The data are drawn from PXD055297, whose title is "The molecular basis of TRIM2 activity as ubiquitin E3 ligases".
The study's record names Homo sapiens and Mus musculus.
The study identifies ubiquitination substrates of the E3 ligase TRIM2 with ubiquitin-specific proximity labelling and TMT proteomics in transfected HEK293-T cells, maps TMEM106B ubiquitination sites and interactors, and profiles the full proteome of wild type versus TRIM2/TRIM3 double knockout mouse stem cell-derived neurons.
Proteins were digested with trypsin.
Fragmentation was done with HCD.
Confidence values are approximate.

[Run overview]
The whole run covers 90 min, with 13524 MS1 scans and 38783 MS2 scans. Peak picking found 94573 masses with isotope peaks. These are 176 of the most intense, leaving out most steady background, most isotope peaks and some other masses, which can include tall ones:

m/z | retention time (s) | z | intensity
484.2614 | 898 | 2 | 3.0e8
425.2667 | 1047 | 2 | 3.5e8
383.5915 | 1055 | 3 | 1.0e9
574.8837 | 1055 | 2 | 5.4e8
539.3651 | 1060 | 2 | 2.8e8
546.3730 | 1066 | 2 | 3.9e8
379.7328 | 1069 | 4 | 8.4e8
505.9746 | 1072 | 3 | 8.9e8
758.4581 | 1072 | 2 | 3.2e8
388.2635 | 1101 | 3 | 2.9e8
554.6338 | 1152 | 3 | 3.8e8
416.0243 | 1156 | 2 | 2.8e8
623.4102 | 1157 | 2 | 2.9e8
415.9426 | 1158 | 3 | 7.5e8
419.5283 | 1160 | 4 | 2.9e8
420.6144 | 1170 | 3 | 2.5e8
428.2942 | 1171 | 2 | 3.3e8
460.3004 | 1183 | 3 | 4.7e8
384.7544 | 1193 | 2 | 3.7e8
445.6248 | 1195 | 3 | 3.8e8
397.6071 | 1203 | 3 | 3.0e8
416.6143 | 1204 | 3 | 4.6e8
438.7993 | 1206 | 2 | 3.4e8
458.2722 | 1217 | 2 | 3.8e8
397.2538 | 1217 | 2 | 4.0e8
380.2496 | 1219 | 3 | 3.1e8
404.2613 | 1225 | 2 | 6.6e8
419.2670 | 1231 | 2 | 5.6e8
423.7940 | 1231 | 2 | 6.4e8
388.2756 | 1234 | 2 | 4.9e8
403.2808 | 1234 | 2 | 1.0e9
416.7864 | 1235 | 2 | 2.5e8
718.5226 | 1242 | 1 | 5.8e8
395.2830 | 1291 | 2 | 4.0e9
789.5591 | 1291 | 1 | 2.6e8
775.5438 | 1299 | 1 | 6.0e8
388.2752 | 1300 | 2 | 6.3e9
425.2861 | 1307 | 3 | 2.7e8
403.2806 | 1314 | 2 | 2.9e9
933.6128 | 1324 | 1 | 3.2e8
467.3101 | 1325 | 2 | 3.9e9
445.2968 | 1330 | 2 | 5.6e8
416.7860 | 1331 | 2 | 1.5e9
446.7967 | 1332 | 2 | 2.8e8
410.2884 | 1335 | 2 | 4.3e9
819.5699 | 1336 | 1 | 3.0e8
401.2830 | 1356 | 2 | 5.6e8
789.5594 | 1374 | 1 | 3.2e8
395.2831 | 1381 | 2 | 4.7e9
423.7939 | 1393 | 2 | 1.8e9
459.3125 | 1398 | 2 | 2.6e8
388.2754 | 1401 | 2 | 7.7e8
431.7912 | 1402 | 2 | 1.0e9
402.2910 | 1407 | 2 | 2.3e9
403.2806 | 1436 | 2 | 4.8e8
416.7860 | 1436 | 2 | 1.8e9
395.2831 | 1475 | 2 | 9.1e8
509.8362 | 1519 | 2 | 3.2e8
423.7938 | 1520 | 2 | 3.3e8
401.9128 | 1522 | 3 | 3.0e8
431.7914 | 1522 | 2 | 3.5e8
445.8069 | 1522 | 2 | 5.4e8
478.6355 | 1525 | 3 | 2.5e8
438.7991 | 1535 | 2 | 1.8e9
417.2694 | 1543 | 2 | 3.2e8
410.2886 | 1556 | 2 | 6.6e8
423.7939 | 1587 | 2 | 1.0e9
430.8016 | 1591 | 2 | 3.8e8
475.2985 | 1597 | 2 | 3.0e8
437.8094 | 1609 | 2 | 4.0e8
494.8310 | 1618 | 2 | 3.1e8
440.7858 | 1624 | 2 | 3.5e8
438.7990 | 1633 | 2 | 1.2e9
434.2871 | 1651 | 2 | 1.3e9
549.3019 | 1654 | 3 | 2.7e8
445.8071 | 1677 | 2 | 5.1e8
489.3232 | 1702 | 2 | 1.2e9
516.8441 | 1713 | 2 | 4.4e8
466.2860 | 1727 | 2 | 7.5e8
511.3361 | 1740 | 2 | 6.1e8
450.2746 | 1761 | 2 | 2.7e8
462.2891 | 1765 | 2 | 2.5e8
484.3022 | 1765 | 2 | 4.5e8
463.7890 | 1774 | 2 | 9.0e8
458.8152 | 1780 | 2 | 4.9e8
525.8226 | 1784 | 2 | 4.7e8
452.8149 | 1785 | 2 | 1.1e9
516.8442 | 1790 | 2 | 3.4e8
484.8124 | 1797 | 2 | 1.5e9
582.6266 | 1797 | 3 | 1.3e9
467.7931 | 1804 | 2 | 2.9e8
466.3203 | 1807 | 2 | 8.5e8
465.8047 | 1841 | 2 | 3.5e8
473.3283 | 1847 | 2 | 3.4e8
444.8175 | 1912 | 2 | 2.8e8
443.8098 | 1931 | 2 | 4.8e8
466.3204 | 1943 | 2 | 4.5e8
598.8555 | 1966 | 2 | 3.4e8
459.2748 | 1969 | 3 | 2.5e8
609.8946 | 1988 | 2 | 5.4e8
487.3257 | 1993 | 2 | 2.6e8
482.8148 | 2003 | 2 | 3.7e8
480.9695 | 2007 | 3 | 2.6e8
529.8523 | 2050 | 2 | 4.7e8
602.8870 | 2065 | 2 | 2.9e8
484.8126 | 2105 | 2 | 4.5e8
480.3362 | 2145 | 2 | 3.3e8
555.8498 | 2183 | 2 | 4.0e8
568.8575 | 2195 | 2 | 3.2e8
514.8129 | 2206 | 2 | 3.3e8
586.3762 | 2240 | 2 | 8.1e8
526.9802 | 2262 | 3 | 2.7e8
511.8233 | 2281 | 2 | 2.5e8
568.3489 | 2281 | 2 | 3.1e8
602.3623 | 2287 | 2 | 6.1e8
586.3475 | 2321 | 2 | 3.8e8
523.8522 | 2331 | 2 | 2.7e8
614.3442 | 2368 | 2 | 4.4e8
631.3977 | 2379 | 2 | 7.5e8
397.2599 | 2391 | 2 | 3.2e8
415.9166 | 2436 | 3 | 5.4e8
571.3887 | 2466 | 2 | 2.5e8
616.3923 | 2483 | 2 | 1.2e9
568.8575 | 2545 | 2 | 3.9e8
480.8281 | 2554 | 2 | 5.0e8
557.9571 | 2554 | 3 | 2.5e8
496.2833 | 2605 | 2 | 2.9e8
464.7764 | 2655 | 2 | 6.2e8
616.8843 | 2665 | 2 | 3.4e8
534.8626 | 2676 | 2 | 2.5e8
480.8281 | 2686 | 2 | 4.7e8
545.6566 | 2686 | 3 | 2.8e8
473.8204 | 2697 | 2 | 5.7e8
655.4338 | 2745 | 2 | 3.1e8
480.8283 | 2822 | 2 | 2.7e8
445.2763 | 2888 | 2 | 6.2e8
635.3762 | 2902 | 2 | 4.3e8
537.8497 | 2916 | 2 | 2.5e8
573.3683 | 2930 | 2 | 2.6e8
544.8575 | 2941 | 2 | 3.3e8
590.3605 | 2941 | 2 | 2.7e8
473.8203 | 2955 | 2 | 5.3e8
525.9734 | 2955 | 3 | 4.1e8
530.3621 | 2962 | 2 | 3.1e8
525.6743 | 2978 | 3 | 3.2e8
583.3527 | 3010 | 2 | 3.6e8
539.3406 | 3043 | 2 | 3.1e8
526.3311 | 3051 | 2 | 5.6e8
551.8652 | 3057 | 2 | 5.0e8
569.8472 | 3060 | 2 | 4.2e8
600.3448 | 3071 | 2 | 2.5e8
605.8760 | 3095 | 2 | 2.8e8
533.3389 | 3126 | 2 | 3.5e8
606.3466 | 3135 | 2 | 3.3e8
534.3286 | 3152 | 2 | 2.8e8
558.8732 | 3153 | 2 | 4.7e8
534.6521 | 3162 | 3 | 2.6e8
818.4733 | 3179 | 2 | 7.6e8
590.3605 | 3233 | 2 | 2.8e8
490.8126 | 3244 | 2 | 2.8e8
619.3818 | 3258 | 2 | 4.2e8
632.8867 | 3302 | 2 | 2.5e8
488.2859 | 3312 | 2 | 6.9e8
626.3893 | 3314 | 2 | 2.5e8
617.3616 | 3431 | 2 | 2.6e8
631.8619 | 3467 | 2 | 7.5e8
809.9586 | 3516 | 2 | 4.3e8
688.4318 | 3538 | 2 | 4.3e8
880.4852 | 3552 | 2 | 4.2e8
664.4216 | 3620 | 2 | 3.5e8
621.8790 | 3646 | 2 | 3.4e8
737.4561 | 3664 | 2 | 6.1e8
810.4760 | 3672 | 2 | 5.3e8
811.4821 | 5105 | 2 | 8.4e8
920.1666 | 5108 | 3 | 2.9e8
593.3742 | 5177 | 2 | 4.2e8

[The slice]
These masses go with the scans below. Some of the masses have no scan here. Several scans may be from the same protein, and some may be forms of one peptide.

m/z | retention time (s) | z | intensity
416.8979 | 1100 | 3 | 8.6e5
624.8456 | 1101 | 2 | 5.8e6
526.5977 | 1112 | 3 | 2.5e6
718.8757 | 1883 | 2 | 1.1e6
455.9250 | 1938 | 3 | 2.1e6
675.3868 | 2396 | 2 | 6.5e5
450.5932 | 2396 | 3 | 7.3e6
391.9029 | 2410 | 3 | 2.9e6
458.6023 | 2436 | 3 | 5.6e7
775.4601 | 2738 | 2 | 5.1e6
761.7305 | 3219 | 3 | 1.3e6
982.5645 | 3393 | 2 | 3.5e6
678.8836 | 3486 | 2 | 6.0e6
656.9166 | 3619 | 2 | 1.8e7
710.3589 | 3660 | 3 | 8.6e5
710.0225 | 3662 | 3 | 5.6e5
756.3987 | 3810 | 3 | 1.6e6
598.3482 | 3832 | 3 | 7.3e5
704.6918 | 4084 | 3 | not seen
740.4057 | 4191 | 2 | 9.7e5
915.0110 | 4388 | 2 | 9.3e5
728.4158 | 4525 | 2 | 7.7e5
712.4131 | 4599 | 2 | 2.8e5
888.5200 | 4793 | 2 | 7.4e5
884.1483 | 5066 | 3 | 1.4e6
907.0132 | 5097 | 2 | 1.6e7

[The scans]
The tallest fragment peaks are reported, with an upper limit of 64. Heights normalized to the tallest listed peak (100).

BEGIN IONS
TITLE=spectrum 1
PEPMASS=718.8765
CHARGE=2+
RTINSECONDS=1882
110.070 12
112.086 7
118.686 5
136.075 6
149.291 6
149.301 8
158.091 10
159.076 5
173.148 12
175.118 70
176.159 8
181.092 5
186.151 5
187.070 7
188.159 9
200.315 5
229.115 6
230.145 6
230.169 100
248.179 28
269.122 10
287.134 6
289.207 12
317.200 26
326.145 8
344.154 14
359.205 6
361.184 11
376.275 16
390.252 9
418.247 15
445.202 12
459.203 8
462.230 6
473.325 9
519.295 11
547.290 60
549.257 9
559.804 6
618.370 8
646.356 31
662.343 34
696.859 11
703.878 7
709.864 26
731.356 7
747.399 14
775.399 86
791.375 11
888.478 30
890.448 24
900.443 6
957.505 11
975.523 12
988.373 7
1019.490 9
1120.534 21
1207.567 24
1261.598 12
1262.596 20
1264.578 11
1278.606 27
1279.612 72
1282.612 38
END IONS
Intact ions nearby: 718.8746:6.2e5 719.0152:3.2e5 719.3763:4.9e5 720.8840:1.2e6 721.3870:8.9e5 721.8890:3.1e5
ID: (+229.16)-STEVEISTGER (confidence 99%)
From: Dedicator of cytokinesis protein 7 (Dock7, Q8R1A4)
Peak assignments: [(230.169, "cleaved tag"), (775.399, "b5"), (175.118, "y1"), (547.290, "b3"), (662.343, "y6"), (646.356, "b4"), (888.478, "b6"), (317.200, "b1"), (709.864, "prec-H2O^2"), (890.448, "y8"), (1120.534, "y10"), (418.247, "b2"), (747.399, "a5"), (344.154, "y3-NH3"), (975.523, "b7"), (289.207, "a1"), (445.202, "y4-NH3"), (361.184, "y3"), (957.505, "b7-H2O"), (791.375, "y7"), (519.295, "a3"), (158.091, "y1-NH3"), (1019.490, "y9"), (390.252, "a2"), (549.257, "y5"), (459.203, "internal TEVE"), (187.070, "internal GE"), (112.086, "imm. R-NH3"), (462.230, "y4"), (287.134, "y2-NH3"), (229.115, "internal EV"), (159.076, "internal TG")]

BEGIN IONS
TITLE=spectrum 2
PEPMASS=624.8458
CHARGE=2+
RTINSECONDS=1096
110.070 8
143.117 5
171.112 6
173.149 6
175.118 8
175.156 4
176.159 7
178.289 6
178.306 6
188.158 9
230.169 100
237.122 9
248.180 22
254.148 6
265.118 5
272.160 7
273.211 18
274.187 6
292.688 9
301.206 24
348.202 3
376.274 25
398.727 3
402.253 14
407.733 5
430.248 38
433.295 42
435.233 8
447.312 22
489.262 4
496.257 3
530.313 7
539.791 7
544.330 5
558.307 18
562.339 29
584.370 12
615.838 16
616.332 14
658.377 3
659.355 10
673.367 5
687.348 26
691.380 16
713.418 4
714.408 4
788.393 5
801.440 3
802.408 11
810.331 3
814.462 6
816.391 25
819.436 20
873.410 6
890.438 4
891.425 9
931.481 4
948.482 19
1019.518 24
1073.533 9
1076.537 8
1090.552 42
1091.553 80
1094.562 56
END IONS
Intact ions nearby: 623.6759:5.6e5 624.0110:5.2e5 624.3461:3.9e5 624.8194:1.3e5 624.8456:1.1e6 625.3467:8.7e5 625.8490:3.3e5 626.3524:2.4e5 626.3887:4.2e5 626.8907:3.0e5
ID: (+229.16)-AEQEEGK(+229.16) (confidence 99%)
From: Pinin (Pnn, O35691) (or a close relative)
Peak assignments: [(230.169, "cleaved tag"), (433.295, "y2"), (430.248, "b2"), (562.339, "y3"), (687.348, "b4"), (816.391, "b5"), (376.274, "y1"), (301.206, "b1"), (819.436, "y5"), (948.482, "y6"), (273.211, "a1"), (558.307, "b3"), (691.380, "y4"), (615.838, "prec-H2O^2"), (402.253, "a2"), (616.332, "prec-NH3^2"), (802.408, "y5-NH3"), (659.355, "a4"), (530.313, "a3"), (873.410, "b6"), (673.367, "y4-H2O"), (788.393, "a5"), (544.330, "y3-H2O")]

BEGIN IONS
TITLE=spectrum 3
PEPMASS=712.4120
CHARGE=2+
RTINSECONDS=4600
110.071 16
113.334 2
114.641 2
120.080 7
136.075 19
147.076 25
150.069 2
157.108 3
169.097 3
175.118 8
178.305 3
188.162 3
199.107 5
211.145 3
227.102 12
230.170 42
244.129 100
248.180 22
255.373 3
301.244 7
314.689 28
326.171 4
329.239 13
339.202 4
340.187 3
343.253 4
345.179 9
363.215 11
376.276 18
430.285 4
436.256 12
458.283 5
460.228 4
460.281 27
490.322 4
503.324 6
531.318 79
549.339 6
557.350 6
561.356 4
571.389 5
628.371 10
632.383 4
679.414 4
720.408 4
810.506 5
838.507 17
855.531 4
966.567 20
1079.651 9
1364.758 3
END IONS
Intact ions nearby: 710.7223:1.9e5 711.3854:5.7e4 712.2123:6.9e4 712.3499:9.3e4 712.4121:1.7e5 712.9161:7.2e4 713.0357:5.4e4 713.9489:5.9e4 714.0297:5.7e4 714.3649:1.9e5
ID: (+229.16)-VMAPPLQITPQ (confidence 99%)
From: Iron-sulfur clusters transporter ABCB7, mitochondrial (Abcb7, Q61102)
Peak assignments: [(244.129, "y2"), (531.318, "b3"), (230.170, "cleaved tag"), (460.281, "b2"), (147.076, "y1"), (966.567, "b7"), (838.507, "b6"), (329.239, "b1"), (436.256, "internal PPLQ"), (227.102, "y2-NH3"), (628.371, "b4"), (1079.651, "b8"), (345.179, "y3"), (301.244, "a1"), (503.324, "a3"), (549.339, "internal PPLQI"), (199.107, "internal TP"), (339.202, "internal PLQ"), (169.097, "internal AP"), (211.145, "internal PL")]

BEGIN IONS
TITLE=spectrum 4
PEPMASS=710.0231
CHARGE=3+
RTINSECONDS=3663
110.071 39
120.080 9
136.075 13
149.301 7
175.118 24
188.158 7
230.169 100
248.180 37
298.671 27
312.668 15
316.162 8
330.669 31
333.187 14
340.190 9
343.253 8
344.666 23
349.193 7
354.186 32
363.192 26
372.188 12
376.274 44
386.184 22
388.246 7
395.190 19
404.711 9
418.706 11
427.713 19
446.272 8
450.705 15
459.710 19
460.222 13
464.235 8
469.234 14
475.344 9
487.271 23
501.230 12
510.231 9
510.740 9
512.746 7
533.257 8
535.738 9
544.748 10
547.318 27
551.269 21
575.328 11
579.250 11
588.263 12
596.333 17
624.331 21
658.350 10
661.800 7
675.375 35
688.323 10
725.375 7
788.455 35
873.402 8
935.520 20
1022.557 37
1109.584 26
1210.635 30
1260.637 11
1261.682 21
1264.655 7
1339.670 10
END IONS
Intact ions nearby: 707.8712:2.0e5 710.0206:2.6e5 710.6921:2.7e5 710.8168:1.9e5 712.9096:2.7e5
ID: (+229.16)-M(+15.99)SSHTETSSFLQTLTGR (confidence 99%)
From: Dedicator of cytokinesis protein 7 (Dock7, Q8R1A4)
Peak assignments: [(230.169, "cleaved tag"), (110.071, "imm. H"), (1022.557, "y9"), (788.455, "y7"), (675.375, "y6"), (1210.635, "y11"), (547.318, "y5"), (1109.584, "y10"), (175.118, "y1"), (487.271, "b3-CH4SO"), (344.666, "b4^2"), (386.184, "b5-H2O^2"), (624.331, "b4-CH4SO"), (551.269, "b3"), (935.520, "y8"), (459.710, "b6^2"), (395.190, "b5^2"), (450.705, "b6-H2O^2"), (333.187, "y3"), (501.230, "b7-H2O^2"), (588.263, "b9-H2O^2"), (1339.670, "y12"), (658.350, "y6-NH3"), (688.323, "b4"), (544.748, "b8-H2O^2"), (510.231, "b7^2"), (120.080, "imm. F"), (533.257, "b3-H2O"), (446.272, "y4"), (316.162, "y3-NH3"), (464.235, "b2"), (661.800, "b10-H2O^2"), (725.375, "b5-CH4SO")]

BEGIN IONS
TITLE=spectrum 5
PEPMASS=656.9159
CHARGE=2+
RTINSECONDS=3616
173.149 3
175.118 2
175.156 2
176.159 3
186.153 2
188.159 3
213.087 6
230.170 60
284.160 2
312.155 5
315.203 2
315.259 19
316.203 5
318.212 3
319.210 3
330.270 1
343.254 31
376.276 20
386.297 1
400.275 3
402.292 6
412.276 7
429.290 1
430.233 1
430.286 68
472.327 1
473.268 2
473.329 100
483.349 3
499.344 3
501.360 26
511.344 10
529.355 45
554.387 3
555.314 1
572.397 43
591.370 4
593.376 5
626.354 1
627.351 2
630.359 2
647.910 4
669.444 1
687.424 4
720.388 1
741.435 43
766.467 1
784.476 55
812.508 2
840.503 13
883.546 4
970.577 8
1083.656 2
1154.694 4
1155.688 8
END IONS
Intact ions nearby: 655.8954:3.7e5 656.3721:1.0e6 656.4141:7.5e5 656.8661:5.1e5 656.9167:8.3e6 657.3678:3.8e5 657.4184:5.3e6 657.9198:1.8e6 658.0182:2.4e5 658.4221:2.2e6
ID: (+229.16)-LSVPDVPK(+229.16) (confidence 99%)
From: Dedicator of cytokinesis protein 7 (Dock7, Q8R1A4)
Peak assignments: [(473.329, "y2"), (430.286, "b2"), (230.170, "cleaved tag"), (784.476, "y5"), (529.355, "b3"), (572.397, "y3"), (741.435, "b5"), (343.254, "b1"), (501.360, "a3"), (376.276, "y1"), (315.259, "a1"), (840.503, "b6"), (511.344, "b3-H2O"), (970.577, "y7"), (412.276, "b2-H2O"), (402.292, "a2"), (213.087, "internal PD"), (312.155, "internal VPD"), (647.910, "prec-H2O^2"), (883.546, "y6"), (687.424, "y4"), (554.387, "y3-H2O"), (812.508, "a6"), (284.160, "internal SVP"), (766.467, "y5-H2O")]

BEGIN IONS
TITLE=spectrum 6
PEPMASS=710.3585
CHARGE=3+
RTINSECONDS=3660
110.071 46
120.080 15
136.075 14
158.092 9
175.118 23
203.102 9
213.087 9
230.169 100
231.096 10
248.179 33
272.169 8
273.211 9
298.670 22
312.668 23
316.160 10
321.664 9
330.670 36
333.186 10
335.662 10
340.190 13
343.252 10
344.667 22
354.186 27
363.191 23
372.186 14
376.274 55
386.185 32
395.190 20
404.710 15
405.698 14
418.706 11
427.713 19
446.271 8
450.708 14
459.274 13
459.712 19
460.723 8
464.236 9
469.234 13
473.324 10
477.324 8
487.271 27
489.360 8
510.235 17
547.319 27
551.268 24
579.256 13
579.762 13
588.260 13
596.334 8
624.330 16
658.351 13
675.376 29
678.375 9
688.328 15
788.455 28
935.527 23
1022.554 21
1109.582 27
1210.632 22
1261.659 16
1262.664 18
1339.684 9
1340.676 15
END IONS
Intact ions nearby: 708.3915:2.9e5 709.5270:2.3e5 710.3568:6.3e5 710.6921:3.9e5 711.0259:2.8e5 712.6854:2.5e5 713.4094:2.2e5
ID: (+229.16)-M(+15.99)SSHTETSSFLQTLTGR selected as M+1 (confidence 99%)
From: Dedicator of cytokinesis protein 7 (Dock7, Q8R1A4)
Peak assignments: [(230.169, "cleaved tag"), (110.071, "imm. H"), (386.185, "b5-H2O^2"), (675.376, "y6"), (788.455, "y7"), (487.271, "b3-CH4SO"), (547.319, "y5"), (1109.582, "y10"), (551.268, "b3"), (175.118, "y1"), (935.527, "y8"), (344.667, "b4^2"), (1210.632, "y11"), (1022.554, "y9"), (395.190, "b5^2"), (459.712, "b6^2"), (510.235, "b7^2"), (624.330, "b4-CH4SO"), (120.080, "imm. F"), (688.328, "b4"), (450.708, "b6-H2O^2"), (588.260, "b9-H2O^2"), (658.351, "y6-NH3"), (335.662, "b4-H2O^2"), (333.186, "y3"), (231.096, "internal TE"), (316.160, "y3-NH3"), (213.087, "internal TE-H2O"), (464.236, "b2"), (158.092, "y1-NH3"), (1339.684, "y12"), (203.102, "internal TE-CO"), (446.271, "y4")]

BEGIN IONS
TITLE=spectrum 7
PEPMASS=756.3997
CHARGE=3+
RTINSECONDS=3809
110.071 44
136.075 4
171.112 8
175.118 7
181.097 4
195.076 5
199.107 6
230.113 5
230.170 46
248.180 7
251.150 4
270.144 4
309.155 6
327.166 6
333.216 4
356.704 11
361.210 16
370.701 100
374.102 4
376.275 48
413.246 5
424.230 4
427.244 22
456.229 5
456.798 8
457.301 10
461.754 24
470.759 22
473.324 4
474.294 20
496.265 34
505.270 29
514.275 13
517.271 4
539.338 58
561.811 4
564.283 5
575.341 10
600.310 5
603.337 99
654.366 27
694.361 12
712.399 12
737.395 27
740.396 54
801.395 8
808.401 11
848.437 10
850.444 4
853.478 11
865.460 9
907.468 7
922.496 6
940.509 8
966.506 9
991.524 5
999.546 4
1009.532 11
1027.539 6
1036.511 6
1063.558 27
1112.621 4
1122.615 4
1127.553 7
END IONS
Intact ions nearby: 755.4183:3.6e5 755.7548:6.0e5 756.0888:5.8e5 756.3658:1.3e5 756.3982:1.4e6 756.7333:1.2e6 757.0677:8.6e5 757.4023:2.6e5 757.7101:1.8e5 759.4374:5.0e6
ID: (+229.16)-MLEHLSSLPTQM(+15.99)DYK(+229.16) (confidence 99%)
From: Signal peptidase complex subunit 1 (Spcs1, Q9D958)
Peak assignments: [(370.701, "b4^2"), (603.337, "b3"), (539.338, "y2"), (740.396, "b4"), (376.275, "y1"), (230.170, "cleaved tag"), (110.071, "imm. H"), (505.270, "b7-H2O^2"), (654.366, "y3"), (1063.558, "y7-CH4SO"), (461.754, "b6-H2O^2"), (427.244, "b5^2"), (470.759, "b6^2"), (474.294, "b2"), (361.210, "b1"), (514.275, "b7^2"), (712.399, "a4"), (853.478, "b5"), (1009.532, "b7-H2O"), (575.341, "a3"), (865.460, "y5-CH4SO"), (966.506, "y6-CH4SO"), (940.509, "b6"), (171.112, "internal PT-CO"), (801.395, "y4"), (1127.553, "y7"), (309.155, "internal PTQ-H2O"), (327.166, "internal PTQ"), (922.496, "b6-H2O"), (1027.539, "b7"), (199.107, "internal PT"), (564.283, "y7^2"), (456.229, "y5-H2O^2"), (230.113, "internal TQ"), (333.216, "a1"), (251.150, "internal HL"), (561.811, "b8-H2O^2"), (1122.615, "b8-H2O"), (999.546, "a7"), (136.075, "imm. Y"), (181.097, "internal PT-H2O")]

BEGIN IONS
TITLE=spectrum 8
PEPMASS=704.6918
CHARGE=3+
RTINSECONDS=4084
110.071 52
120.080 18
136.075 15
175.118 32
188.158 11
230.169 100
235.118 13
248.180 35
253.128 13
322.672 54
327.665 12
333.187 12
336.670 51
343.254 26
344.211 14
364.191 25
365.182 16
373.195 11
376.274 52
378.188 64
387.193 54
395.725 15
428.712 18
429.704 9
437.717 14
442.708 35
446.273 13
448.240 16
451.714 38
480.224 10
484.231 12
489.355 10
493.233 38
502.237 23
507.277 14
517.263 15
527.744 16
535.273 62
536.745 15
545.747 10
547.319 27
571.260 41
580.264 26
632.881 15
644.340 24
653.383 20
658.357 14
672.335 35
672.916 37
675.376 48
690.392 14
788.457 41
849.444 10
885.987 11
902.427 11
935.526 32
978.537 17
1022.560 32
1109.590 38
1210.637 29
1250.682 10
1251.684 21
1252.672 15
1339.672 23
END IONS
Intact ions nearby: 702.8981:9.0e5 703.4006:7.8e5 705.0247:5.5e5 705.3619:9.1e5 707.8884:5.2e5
Compared with scan 4, this peptide measures about 15.99 Da lighter. Recurring here: scan 4's y5, y6, y7, y8, y9, y10, y11 and y12. Shifted by that mass, divided by the ion's charge: that scan's b2 to 448.240, b3 to 535.273, b4 to 672.335, b4^2 to 336.670, b5^2 to 387.193.
ID: (+229.16)-MSSHTETSSFLQTLTGR (confidence 99%)
From: Dedicator of cytokinesis protein 7 (Dock7, Q8R1A4)
Peak assignments: [(230.169, "cleaved tag"), (378.188, "b5-H2O^2"), (535.273, "b3"), (387.193, "b5^2"), (110.071, "imm. H"), (336.670, "b4^2"), (675.376, "y6"), (788.457, "y7"), (1109.590, "y10"), (493.233, "b7-H2O^2"), (451.714, "b6^2"), (442.708, "b6-H2O^2"), (672.335, "b4"), (1022.560, "y9"), (175.118, "y1"), (935.526, "y8"), (1210.637, "y11"), (547.319, "y5"), (580.264, "b9-H2O^2"), (644.340, "a4"), (1339.672, "y12"), (502.237, "b7^2"), (120.080, "imm. F"), (448.240, "b2"), (536.745, "b8-H2O^2"), (517.263, "b3-H2O"), (507.277, "a3"), (446.273, "y4"), (327.665, "b4-H2O^2"), (333.187, "y3"), (902.427, "b6")]

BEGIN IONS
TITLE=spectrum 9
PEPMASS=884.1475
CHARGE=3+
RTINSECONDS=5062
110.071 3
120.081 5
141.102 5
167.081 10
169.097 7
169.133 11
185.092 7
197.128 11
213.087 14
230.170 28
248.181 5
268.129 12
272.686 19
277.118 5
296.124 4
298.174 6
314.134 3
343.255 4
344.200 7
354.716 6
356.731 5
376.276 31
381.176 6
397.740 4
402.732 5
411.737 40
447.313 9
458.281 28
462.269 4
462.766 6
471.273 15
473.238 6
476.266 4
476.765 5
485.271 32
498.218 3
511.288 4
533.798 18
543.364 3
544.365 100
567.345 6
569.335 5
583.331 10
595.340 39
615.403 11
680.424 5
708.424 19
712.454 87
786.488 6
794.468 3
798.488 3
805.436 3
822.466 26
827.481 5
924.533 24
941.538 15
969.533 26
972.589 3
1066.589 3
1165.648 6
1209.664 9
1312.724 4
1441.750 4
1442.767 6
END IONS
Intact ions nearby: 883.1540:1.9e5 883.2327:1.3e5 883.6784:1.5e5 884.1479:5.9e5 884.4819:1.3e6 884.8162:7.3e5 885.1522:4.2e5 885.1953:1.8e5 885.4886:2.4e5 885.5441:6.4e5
ID: (+229.16)-LDHINFPVFEPSTPDPAPAK(+229.16) (confidence 99%)
From: Nonsense-mediated mRNA decay factor SMG8 (Smg8, Q8VE18)
Peak assignments: [(544.365, "y3"), (712.454, "y5"), (411.737, "b5^2"), (595.340, "b3"), (485.271, "b6^2"), (376.276, "y1"), (458.281, "b2"), (230.170, "cleaved tag"), (822.466, "b5"), (969.533, "b6"), (924.533, "y7"), (272.686, "y3^2"), (708.424, "b4"), (533.798, "b7^2"), (941.538, "a6"), (213.087, "internal PD"), (615.403, "y4"), (197.128, "internal PV"), (169.133, "internal PV-CO"), (583.331, "b8^2"), (167.081, "internal PS-H2O"), (447.313, "y2"), (1209.664, "y10"), (169.097, "internal PA"), (185.092, "internal PS"), (298.174, "b3^2"), (1165.648, "b8"), (567.345, "a3"), (473.238, "internal PVFE"), (381.176, "internal PDPA"), (354.716, "b4^2"), (680.424, "a4"), (277.118, "internal FE"), (827.481, "y6"), (402.732, "b5-H2O^2"), (141.102, "internal PA-CO"), (356.731, "y5^2"), (120.081, "imm. F"), (343.255, "b1"), (476.266, "b6-H2O^2"), (1312.724, "b9"), (296.124, "internal EPS-H2O"), (110.071, "imm. H"), (314.134, "internal EPS"), (498.218, "internal PSTPD"), (805.436, "b5-NH3"), (794.468, "a5"), (1066.589, "b7")]

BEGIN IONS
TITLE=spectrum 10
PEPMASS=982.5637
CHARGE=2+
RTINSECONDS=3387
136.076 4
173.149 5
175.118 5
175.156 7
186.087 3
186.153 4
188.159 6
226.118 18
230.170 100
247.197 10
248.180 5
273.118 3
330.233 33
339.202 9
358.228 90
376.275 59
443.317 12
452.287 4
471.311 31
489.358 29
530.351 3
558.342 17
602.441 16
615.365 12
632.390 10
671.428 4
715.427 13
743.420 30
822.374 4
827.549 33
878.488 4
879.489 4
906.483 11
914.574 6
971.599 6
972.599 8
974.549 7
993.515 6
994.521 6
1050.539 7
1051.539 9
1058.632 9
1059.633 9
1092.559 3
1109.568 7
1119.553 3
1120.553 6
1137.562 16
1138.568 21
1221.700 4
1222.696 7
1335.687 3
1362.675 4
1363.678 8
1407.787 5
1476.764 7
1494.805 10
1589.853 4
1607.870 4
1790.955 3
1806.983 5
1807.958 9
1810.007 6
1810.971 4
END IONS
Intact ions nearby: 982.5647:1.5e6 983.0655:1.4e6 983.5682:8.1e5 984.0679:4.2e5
ID: (+229.16)-QISGQYSGSPQLLK(+229.16) (confidence 99%)
From: Dedicator of cytokinesis protein 7 (Dock7, Q8R1A4)
Peak assignments: [(230.170, "cleaved tag"), (358.228, "b1"), (376.275, "y1"), (330.233, "a1"), (827.549, "y5"), (471.311, "b2"), (743.420, "b5"), (489.358, "y2"), (1138.568, "b9 iso1"), (226.118, "internal PQ"), (558.342, "b3"), (1137.562, "b9"), (602.441, "y3"), (715.427, "a5"), (615.365, "b4"), (443.317, "a2"), (906.483, "b6"), (1059.633, "y8 iso1"), (339.202, "internal PQL"), (1058.632, "y8"), (972.599, "y7 iso1"), (1109.568, "a9"), (1476.764, "y12-NH3"), (1050.539, "b8"), (994.521, "b7 iso1"), (971.599, "y7"), (914.574, "y6"), (993.515, "b7"), (1120.553, "b9-NH3"), (1362.675, "b11"), (879.489, "a6 iso1"), (136.076, "imm. Y"), (878.488, "a6"), (1221.700, "y9"), (1589.853, "y13-NH3"), (452.287, "internal PQLL"), (273.118, "internal SGQ"), (1119.553, "b9-H2O"), (186.087, "internal GQ"), (530.351, "a3")]

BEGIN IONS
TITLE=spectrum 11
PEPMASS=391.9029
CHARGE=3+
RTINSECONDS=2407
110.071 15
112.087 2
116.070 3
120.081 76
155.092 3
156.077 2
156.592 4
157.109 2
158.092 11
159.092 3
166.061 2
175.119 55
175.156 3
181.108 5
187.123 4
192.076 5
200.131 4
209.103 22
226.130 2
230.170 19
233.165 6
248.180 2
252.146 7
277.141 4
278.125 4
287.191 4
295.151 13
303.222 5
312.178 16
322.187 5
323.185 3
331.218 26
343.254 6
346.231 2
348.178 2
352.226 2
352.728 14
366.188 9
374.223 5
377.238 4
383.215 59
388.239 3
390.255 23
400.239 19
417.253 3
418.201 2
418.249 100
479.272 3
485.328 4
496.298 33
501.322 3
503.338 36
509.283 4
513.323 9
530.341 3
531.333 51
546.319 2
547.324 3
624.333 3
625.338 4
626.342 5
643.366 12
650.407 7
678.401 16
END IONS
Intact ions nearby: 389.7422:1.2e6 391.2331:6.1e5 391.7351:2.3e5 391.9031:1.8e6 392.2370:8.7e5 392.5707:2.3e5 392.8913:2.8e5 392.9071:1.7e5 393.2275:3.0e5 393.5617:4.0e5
ID: (+229.16)-TSIFIAHR (confidence 99%)
From: Iron-sulfur clusters transporter ABCB7, mitochondrial (Abcb7, Q61102)
Peak assignments: [(418.249, "b2"), (120.081, "imm. F"), (383.215, "y3"), (175.119, "y1"), (531.333, "b3"), (503.338, "a3"), (496.298, "y4"), (331.218, "b1"), (390.255, "a2"), (209.103, "internal AH"), (230.170, "cleaved tag"), (400.239, "b2-H2O"), (312.178, "y2"), (678.401, "b4"), (110.071, "imm. H"), (295.151, "y2-NH3"), (643.366, "y5"), (158.092, "y1-NH3"), (513.323, "b3-H2O"), (366.188, "y3-NH3"), (650.407, "a4"), (303.222, "a1"), (626.342, "y5-NH3"), (322.187, "y5^2"), (181.108, "internal AH-CO"), (156.592, "y2^2"), (479.272, "y4-NH3"), (157.109, "y1-H2O"), (112.087, "imm. R-NH3")]

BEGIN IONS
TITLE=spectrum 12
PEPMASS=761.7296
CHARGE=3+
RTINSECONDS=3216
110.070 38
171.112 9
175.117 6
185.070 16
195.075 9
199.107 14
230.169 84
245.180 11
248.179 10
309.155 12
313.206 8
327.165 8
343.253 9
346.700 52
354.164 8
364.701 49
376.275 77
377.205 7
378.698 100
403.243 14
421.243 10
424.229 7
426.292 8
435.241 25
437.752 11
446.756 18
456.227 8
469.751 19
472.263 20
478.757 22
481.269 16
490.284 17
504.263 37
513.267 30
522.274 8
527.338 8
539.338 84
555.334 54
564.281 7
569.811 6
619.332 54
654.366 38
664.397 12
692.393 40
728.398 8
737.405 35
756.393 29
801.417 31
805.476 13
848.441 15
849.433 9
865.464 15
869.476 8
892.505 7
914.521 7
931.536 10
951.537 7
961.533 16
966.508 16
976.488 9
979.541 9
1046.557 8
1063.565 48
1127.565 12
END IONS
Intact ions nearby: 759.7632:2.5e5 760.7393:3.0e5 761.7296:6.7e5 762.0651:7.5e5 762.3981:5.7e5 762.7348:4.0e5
Compared with scan 7, the neutral mass is about 15.99 Da heavier. Recurring here: that scan's y1, y2, y3, y7 and y7^2. Moved by the same mass, divided by the ion's charge: scan 7's b1 to 377.205, b2 to 490.284, b3 to 619.332, b4 to 756.393, b4^2 to 378.698.
ID: (+229.16)-M(+15.99)LEHLSSLPTQM(+15.99)DYK(+229.16) (confidence 99%)
From: Signal peptidase complex subunit 1 (Spcs1, Q9D958)
Peak assignments: [(378.698, "b4^2"), (539.338, "y2"), (230.169, "cleaved tag"), (376.275, "y1"), (555.334, "b3-CH4SO"), (619.332, "b3"), (1063.565, "y7-CH4SO"), (692.393, "b4-CH4SO"), (654.366, "y3"), (110.070, "imm. H"), (737.405, "y4-CH4SO"), (513.267, "b7-H2O^2"), (756.393, "b4"), (435.241, "b5^2"), (478.757, "b6^2"), (469.751, "b6-H2O^2"), (490.284, "b2"), (966.508, "y6-CH4SO"), (865.464, "y5-CH4SO"), (199.107, "internal PT"), (805.476, "b5-CH4SO"), (309.155, "internal PTQ-H2O"), (1127.565, "y7"), (979.541, "b7-CH4SO"), (171.112, "internal PT-CO"), (327.165, "internal PTQ"), (456.227, "y5-H2O^2"), (869.476, "b5"), (728.398, "a4"), (426.292, "b2-CH4SO"), (522.274, "b7^2"), (892.505, "b6-CH4SO"), (564.281, "y7^2"), (377.205, "b1"), (569.811, "b8-H2O^2")]

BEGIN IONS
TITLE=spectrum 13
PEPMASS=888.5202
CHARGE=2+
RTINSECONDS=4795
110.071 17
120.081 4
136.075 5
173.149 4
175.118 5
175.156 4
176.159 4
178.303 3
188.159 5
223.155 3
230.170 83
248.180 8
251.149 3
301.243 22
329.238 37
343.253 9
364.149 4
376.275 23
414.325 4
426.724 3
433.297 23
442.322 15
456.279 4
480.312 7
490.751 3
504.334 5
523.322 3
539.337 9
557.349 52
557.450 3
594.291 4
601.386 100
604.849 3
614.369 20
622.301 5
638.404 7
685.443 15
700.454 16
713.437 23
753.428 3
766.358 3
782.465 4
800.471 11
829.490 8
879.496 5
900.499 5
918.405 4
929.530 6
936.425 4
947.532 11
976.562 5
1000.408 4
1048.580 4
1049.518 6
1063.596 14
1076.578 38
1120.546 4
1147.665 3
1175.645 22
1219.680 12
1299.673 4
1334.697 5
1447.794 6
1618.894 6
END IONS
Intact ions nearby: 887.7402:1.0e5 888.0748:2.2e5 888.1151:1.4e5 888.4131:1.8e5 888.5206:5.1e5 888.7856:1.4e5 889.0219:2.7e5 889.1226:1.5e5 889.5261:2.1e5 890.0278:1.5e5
ID: (+229.16)-VLN(+0.98)GVSFEVPAGK(+229.16) (confidence 99%)
From: Iron-sulfur clusters transporter ABCB7, mitochondrial (Abcb7, Q61102)
Peak assignments: [(601.386, "y4"), (230.170, "cleaved tag"), (557.349, "b3"), (1076.578, "b8"), (329.238, "b1"), (376.275, "y1"), (713.437, "b5"), (433.297, "y2"), (1175.645, "b9"), (301.243, "a1"), (614.369, "b4"), (700.454, "y5"), (442.322, "b2"), (685.443, "a5"), (1063.596, "y8"), (1219.680, "y10"), (800.471, "b6"), (947.532, "b7"), (539.337, "b3-H2O"), (829.490, "y6"), (929.530, "b7-H2O"), (1447.794, "y12"), (1334.697, "y11"), (504.334, "y3"), (976.562, "y7"), (364.149, "internal SFE"), (1048.580, "a8"), (782.465, "b6-H2O"), (120.081, "imm. F"), (414.325, "a2")]

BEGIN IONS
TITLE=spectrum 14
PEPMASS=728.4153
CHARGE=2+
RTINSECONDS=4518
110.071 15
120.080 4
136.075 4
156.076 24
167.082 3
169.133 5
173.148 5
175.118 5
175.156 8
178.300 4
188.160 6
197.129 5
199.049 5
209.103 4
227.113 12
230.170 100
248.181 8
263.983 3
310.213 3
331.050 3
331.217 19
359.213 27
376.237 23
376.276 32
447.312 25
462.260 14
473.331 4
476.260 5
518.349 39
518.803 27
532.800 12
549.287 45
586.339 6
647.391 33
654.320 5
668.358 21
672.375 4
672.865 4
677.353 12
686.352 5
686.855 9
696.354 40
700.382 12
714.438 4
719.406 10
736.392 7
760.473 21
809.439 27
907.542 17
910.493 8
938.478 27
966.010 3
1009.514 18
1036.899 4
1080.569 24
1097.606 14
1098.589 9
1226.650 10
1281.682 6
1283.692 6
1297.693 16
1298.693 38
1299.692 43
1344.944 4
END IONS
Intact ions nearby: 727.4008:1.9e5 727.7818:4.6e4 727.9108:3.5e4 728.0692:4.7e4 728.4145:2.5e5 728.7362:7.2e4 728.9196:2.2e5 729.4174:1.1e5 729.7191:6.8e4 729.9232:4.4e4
ID: (+229.16)-EW(+3.99)FLEAAK(+229.16) (confidence 90%)
From: Glucose-6-phosphate isomerase (Gpi, P06745)
Peak assignments: [(230.170, "cleaved tag"), (549.287, "b2"), (696.354, "b3"), (518.349, "y3"), (647.391, "y4"), (376.276, "y1"), (809.439, "b4"), (938.478, "b5"), (359.213, "b1"), (447.312, "y2"), (760.473, "y5"), (668.358, "a3"), (331.217, "a1"), (1009.514, "b6"), (907.542, "y6"), (1097.606, "y7"), (719.406, "prec-H2O^2"), (120.080, "imm. F")]

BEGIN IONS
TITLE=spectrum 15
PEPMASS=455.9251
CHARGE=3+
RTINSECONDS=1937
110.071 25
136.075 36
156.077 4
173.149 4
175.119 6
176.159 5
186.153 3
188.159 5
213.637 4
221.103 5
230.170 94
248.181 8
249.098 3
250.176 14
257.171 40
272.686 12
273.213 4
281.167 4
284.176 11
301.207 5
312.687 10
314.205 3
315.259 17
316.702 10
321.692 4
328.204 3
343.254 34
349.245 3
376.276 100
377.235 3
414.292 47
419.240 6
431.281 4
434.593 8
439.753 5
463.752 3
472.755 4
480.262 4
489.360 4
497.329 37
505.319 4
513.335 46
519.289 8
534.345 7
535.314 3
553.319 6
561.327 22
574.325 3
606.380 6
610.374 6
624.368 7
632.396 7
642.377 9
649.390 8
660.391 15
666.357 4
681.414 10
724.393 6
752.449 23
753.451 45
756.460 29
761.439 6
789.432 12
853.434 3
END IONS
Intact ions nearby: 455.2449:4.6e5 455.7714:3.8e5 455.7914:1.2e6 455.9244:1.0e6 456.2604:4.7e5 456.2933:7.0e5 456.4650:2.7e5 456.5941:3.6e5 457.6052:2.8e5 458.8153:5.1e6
ID: (+229.16)-IAM(+15.99)YEHK(+229.16) (confidence 99%)
From: Glucose-6-phosphate isomerase (Gpi, P06745)
Peak assignments: [(376.276, "y1"), (230.170, "cleaved tag"), (414.292, "b2"), (513.335, "y2"), (257.171, "y2^2"), (497.329, "b3-CH4SO"), (136.075, "imm. Y"), (343.254, "b1"), (110.071, "imm. H"), (561.327, "b3"), (315.259, "a1"), (660.391, "b4-CH4SO"), (789.432, "b5-CH4SO"), (312.687, "y3-H2O^2"), (642.377, "y3"), (434.593, "prec-CH4SO^3"), (624.368, "y3-H2O"), (724.393, "b4"), (321.692, "y3^2"), (853.434, "b5")]

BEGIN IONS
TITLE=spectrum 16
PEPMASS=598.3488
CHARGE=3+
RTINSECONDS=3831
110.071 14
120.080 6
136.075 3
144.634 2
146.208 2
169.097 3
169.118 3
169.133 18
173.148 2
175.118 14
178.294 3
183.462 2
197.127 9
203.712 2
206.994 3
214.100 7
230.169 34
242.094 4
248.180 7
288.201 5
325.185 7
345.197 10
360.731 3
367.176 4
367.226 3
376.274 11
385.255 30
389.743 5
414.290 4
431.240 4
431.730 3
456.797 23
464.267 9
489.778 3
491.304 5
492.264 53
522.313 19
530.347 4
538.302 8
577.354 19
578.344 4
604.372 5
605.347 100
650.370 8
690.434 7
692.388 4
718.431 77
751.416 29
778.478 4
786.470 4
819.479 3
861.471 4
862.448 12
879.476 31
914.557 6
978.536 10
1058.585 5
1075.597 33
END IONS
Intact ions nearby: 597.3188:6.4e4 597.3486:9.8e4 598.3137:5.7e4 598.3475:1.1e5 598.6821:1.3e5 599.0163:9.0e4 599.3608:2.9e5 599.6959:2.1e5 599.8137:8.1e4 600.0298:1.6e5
ID: (+229.16)-DFLIPVQTQHPIR (confidence 99%)
From: Glucose-6-phosphate isomerase (Gpi, P06745)
Peak assignments: [(605.347, "b3"), (718.431, "b4"), (492.264, "b2"), (230.169, "cleaved tag"), (1075.597, "y9"), (879.476, "y7"), (385.255, "y3"), (751.416, "y6"), (522.313, "y4"), (577.354, "a3"), (169.133, "internal PV-CO"), (110.071, "imm. H"), (175.118, "y1"), (862.448, "y7-NH3"), (345.197, "b1"), (978.536, "y8"), (197.127, "internal PV"), (464.267, "a2"), (650.370, "y5"), (538.302, "y9^2"), (690.434, "a4"), (325.185, "internal PVQ"), (120.080, "imm. F"), (914.557, "b6"), (288.201, "y2"), (431.240, "y7-H2O^2"), (861.471, "y7-H2O"), (431.730, "y7-NH3^2"), (489.778, "y8^2")]

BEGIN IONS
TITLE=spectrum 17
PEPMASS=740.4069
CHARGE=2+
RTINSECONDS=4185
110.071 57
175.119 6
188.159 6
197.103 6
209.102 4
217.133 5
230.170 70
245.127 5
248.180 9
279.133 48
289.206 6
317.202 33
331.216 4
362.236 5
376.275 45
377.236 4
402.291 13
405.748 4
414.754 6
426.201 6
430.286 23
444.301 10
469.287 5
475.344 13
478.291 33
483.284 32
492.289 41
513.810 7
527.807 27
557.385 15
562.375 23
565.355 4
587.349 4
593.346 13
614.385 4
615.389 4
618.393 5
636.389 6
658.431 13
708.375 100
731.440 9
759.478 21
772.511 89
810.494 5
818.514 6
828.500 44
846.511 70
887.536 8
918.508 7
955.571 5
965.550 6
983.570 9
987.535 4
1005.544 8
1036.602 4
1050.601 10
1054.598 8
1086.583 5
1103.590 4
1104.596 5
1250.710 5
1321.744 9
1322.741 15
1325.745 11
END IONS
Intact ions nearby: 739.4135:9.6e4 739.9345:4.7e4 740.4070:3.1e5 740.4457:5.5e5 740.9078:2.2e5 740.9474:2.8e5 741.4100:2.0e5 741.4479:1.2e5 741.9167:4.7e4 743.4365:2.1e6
ID: (+229.16)-TILTTSHAFPY (confidence 99%)
From: Dedicator of cytokinesis protein 7 (Dock7, Q8R1A4)
Peak assignments: [(230.170, "cleaved tag"), (846.511, "b6"), (110.071, "imm. H"), (279.133, "y2"), (828.500, "b6-H2O"), (492.289, "b7^2"), (483.284, "b7-H2O^2"), (527.807, "b8^2"), (759.478, "b5"), (557.385, "b3"), (658.431, "b4"), (444.301, "b2"), (983.570, "b7"), (1054.598, "b8"), (426.201, "y3"), (818.514, "a6"), (965.550, "b7-H2O"), (955.571, "a7"), (331.216, "b1"), (1036.602, "b8-H2O")]

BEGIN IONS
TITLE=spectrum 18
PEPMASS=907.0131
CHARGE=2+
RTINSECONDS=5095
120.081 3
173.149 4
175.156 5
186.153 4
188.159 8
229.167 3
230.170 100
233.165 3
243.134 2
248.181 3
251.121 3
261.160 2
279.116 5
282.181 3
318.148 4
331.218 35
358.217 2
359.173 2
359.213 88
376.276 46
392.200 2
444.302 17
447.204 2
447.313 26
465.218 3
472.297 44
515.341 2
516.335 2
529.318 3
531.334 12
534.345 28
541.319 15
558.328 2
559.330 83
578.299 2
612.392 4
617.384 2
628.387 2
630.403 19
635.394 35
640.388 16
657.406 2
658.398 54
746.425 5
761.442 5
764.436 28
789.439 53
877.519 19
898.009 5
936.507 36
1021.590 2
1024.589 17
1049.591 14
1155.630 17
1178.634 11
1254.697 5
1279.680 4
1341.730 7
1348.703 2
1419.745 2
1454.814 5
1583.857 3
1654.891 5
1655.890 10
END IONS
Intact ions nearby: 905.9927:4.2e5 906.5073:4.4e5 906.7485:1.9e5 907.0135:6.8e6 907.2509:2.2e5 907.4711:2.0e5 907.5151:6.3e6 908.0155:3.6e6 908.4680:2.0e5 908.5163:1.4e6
ID: (+229.16)-ELSVMFIETSAK(+229.16) (confidence 99%)
From: Ras-related protein Rab-6B (Rab6b, P61294)
Peak assignments: [(230.170, "cleaved tag"), (359.213, "b1"), (559.330, "b3"), (658.398, "b4"), (789.439, "b5"), (376.276, "y1"), (472.297, "b2"), (936.507, "b6"), (331.218, "a1"), (635.394, "y4"), (534.345, "y3"), (764.436, "y5"), (447.313, "y2"), (630.403, "a4"), (877.519, "y6"), (1024.589, "y7"), (1155.630, "y8"), (444.302, "a2"), (640.388, "b4-H2O"), (541.319, "b3-H2O"), (1049.591, "b7"), (531.334, "a3"), (1178.634, "b8"), (1341.730, "y10"), (279.116, "internal MF"), (746.425, "y5-H2O"), (1254.697, "y9"), (1454.814, "y11"), (898.009, "prec-H2O^2"), (761.442, "a5"), (318.148, "internal SVM"), (1279.680, "b9"), (120.081, "imm. F"), (233.165, "internal FI-CO"), (465.218, "internal SVMF"), (251.121, "internal MF-CO"), (1348.703, "b10-H2O"), (392.200, "internal MFI"), (243.134, "internal IE"), (1021.590, "a7"), (617.384, "y4-H2O"), (1419.745, "b11-H2O"), (261.160, "internal FI"), (516.335, "y3-H2O")]

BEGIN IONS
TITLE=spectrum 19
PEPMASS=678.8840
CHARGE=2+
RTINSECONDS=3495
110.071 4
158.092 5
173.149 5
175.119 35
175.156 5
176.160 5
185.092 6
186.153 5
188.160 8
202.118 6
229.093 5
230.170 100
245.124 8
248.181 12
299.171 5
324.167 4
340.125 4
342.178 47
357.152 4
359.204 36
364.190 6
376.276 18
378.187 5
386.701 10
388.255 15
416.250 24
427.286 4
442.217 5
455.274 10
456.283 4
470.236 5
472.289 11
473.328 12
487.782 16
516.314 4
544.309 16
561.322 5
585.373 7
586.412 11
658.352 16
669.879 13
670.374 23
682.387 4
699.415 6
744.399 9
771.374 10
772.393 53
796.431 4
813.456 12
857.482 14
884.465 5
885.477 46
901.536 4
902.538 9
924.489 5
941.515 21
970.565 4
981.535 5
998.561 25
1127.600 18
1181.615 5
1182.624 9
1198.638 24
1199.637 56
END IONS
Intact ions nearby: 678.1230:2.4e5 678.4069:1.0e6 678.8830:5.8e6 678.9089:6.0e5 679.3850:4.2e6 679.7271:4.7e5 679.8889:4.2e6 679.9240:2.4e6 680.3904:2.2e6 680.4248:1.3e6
ID: (+229.16)-WQNNLLPSR (confidence 99%)
From: Small ribosomal subunit protein uS8 (Rps15a, P62245)
Peak assignments: [(230.170, "cleaved tag"), (772.393, "b4"), (342.178, "y3-NH3"), (885.477, "b5"), (359.204, "y3"), (175.119, "y1"), (998.561, "b6"), (416.250, "b1"), (670.374, "prec-NH3^2"), (941.515, "y8"), (544.309, "b2"), (658.352, "b3"), (388.255, "a1"), (857.482, "a5"), (669.879, "prec-H2O^2"), (813.456, "y7"), (472.289, "y4"), (744.399, "a4"), (245.124, "y2-NH3"), (585.373, "y5"), (185.092, "internal PS"), (699.415, "y6"), (981.535, "b6-NH3"), (924.489, "y8-NH3"), (158.092, "y1-NH3"), (470.236, "internal QNNL"), (229.093, "internal NN"), (970.565, "a6"), (796.431, "y7-NH3"), (357.152, "internal QNN"), (516.314, "a2"), (682.387, "y6-NH3")]

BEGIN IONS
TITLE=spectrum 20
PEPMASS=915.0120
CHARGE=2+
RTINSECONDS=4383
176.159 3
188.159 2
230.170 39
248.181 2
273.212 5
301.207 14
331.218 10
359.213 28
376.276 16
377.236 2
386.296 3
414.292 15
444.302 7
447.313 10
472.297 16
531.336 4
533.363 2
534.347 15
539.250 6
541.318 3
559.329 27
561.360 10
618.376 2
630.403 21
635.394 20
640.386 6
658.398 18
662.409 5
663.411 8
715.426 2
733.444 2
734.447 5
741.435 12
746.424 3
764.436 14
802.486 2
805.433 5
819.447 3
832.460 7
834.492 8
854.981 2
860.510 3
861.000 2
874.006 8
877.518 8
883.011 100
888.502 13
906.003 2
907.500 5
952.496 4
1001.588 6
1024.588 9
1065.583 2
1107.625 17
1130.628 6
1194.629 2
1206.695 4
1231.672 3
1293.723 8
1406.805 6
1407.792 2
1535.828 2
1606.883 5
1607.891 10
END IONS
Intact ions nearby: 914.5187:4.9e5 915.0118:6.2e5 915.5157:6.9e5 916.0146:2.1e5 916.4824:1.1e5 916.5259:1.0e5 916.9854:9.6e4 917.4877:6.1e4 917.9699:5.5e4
Relative to scan 18, the neutral mass is about 16.00 Da heavier. Shared peaks include that scan's b4, y1, y2, y3, y4, y5, y6 and y7. Moved by the same mass: that scan's b5 to 805.433, b6 to 952.496, b7 to 1065.583, b8 to 1194.629.
ID: (+229.16)-ELSVM(+15.99)FIETSAK(+229.16) (confidence 99%)
From: Ras-related protein Rab-6B (Rab6b, P61294)
Peak assignments: [(883.011, "prec-CH4SO^2"), (230.170, "cleaved tag"), (359.213, "b1"), (559.329, "b3"), (630.403, "a4"), (635.394, "y4"), (658.398, "b4"), (1107.625, "y8-CH4SO"), (472.297, "b2"), (376.276, "y1"), (534.347, "y3"), (764.436, "y5"), (888.502, "b6-CH4SO"), (741.435, "b5-CH4SO"), (447.313, "y2"), (331.218, "a1"), (1024.588, "y7"), (1293.723, "y10-CH4SO"), (877.518, "y6"), (444.302, "a2"), (1130.628, "b8-CH4SO"), (640.386, "b4-H2O"), (1001.588, "b7-CH4SO"), (1406.805, "y11-CH4SO"), (805.433, "b5"), (1206.695, "y9-CH4SO"), (531.336, "a3"), (952.496, "b6"), (541.318, "b3-H2O"), (1231.672, "b9-CH4SO"), (746.424, "y5-H2O"), (1065.583, "b7"), (906.003, "prec-H2O^2"), (1194.629, "b8")]

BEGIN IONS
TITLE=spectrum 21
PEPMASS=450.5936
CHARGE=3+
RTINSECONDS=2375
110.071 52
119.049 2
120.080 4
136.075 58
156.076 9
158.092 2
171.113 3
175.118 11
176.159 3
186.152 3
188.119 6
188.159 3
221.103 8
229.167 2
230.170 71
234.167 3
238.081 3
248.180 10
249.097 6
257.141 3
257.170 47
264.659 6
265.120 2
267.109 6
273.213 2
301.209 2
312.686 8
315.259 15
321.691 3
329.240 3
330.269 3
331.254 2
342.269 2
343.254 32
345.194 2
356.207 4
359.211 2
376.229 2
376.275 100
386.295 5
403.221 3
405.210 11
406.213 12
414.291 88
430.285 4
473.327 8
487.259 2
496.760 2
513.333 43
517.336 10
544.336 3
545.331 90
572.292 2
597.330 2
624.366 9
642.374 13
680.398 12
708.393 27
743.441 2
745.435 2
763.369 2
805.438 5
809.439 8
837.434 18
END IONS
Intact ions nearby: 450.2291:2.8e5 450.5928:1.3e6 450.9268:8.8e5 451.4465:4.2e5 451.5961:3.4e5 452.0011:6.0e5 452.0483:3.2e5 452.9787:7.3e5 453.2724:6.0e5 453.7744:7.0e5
Against scan 15, the neutral mass is about 15.99 Da lighter. The peaks in common include that scan's b1, b2, y1, y2, y2^2, y3 and y3^2. Shifted by that mass: that scan's b3 to 545.331, b4 to 708.393, b5 to 837.434.
ID: (+229.16)-IAMYEHK(+229.16) (confidence 99%)
From: Glucose-6-phosphate isomerase (Gpi, P06745)
Peak assignments: [(376.275, "y1"), (545.331, "b3"), (414.291, "b2"), (230.170, "cleaved tag"), (136.075, "imm. Y"), (110.071, "imm. H"), (257.170, "y2^2"), (513.333, "y2"), (343.254, "b1"), (708.393, "b4"), (837.434, "b5"), (315.259, "a1"), (642.374, "y3"), (680.398, "a4"), (517.336, "a3"), (624.366, "y3-H2O"), (312.686, "y3-H2O^2"), (809.439, "a5"), (267.109, "internal EH"), (249.097, "internal EH-H2O"), (386.295, "a2"), (805.438, "y4"), (403.221, "y4^2"), (321.691, "y3^2")]

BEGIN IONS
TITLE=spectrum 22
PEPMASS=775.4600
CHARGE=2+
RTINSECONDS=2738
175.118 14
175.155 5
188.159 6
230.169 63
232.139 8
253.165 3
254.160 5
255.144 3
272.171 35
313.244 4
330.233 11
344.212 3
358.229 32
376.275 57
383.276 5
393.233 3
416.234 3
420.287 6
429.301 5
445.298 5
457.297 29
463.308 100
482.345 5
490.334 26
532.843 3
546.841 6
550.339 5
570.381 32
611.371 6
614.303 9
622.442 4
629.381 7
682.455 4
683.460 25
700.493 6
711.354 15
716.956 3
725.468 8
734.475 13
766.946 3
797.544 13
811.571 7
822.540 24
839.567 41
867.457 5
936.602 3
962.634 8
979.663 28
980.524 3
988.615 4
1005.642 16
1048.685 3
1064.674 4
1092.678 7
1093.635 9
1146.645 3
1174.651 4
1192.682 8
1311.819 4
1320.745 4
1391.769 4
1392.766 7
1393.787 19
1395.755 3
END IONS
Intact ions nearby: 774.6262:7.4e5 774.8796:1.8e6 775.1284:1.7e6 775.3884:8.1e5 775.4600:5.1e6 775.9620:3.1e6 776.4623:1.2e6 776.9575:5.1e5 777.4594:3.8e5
ID: (+229.16)-QVLIRPC(+47.98)SK(+229.16) (confidence 90%)
From: Small ribosomal subunit protein uS8 (Rps15a, P62245)
Peak assignments: [(463.308, "y2"), (230.169, "cleaved tag"), (376.275, "y1"), (839.567, "b5"), (570.381, "b3"), (358.229, "b1"), (457.297, "b2"), (683.460, "b4"), (822.540, "b5-NH3"), (711.354, "y4"), (330.233, "a1"), (614.303, "y3"), (1192.682, "y8"), (811.571, "a5"), (420.287, "b5^2"), (867.457, "y5"), (429.301, "a2"), (383.276, "internal LIR"), (445.298, "y2-H2O"), (482.345, "internal VLIR"), (254.160, "internal RP"), (1174.651, "b8"), (1146.645, "a8"), (766.946, "prec-NH3^2")]

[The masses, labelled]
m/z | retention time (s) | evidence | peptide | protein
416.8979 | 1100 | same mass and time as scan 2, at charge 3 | (+229.16)-AEQEEGK(+229.16) | Pnn (or a close relative)
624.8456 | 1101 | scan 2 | (+229.16)-AEQEEGK(+229.16) | Pnn (or a close relative)
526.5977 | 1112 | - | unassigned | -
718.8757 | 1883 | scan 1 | (+229.16)-STEVEISTGER | Dock7
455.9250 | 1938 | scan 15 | (+229.16)-IAM(+15.99)YEHK(+229.16) | Gpi
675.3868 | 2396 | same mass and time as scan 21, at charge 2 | (+229.16)-IAMYEHK(+229.16) | Gpi
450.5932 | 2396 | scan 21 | (+229.16)-IAMYEHK(+229.16) | Gpi
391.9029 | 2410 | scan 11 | (+229.16)-TSIFIAHR | Abcb7
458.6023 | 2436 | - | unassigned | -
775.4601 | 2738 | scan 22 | (+229.16)-QVLIRPC(+47.98)SK(+229.16) | Rps15a
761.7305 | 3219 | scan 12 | (+229.16)-M(+15.99)LEHLSSLPTQM(+15.99)DYK(+229.16) | Spcs1
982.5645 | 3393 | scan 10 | (+229.16)-QISGQYSGSPQLLK(+229.16) | Dock7
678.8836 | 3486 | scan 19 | (+229.16)-WQNNLLPSR | Rps15a
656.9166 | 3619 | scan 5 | (+229.16)-LSVPDVPK(+229.16) | Dock7
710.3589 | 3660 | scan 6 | (+229.16)-M(+15.99)SSHTETSSFLQTLTGR selected as M+1 | Dock7
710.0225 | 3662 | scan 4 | (+229.16)-M(+15.99)SSHTETSSFLQTLTGR | Dock7
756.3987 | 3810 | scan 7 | (+229.16)-MLEHLSSLPTQM(+15.99)DYK(+229.16) | Spcs1
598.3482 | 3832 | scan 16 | (+229.16)-DFLIPVQTQHPIR | Gpi
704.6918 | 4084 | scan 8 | (+229.16)-MSSHTETSSFLQTLTGR | Dock7
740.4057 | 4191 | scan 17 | (+229.16)-TILTTSHAFPY | Dock7
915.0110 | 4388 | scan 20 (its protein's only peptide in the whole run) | (+229.16)-ELSVM(+15.99)FIETSAK(+229.16) | Rab6b (rests on one peptide)
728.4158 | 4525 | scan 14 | (+229.16)-EW(+3.99)FLEAAK(+229.16) | Gpi
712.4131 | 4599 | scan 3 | (+229.16)-VMAPPLQITPQ | Abcb7
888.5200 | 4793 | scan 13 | (+229.16)-VLN(+0.98)GVSFEVPAGK(+229.16) | Abcb7
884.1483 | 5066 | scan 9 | (+229.16)-LDHINFPVFEPSTPDPAPAK(+229.16) | Smg8
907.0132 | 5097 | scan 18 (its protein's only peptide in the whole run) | (+229.16)-ELSVMFIETSAK(+229.16) | Rab6b (rests on one peptide)

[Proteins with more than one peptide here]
- Scans 1, 4, 5, 6, 8, 10 and 17: 5 peptides of Dedicator of cytokinesis protein 7 (Dock7, Q8R1A4). These scans cover residues 22-35, 251-258, 419-429, 961-977 and 1955-1965 of its 2130 residues.
- Scans 3, 11 and 13: 3 peptides of Iron-sulfur clusters transporter ABCB7, mitochondrial (Abcb7, Q61102). These scans cover residues 458-468, 487-499 and 659-666 of its 752 residues.
- Scans 14, 15, 16 and 21: 3 peptides of Glucose-6-phosphate isomerase (Gpi, P06745). These scans cover residues 227-234, 405-417 and 491-497 of its 558 residues.
- Scans 19 and 22: 2 peptides of Small ribosomal subunit protein uS8 (Rps15a, P62245). These scans cover residues 24-32 and 89-97 of its 130 residues.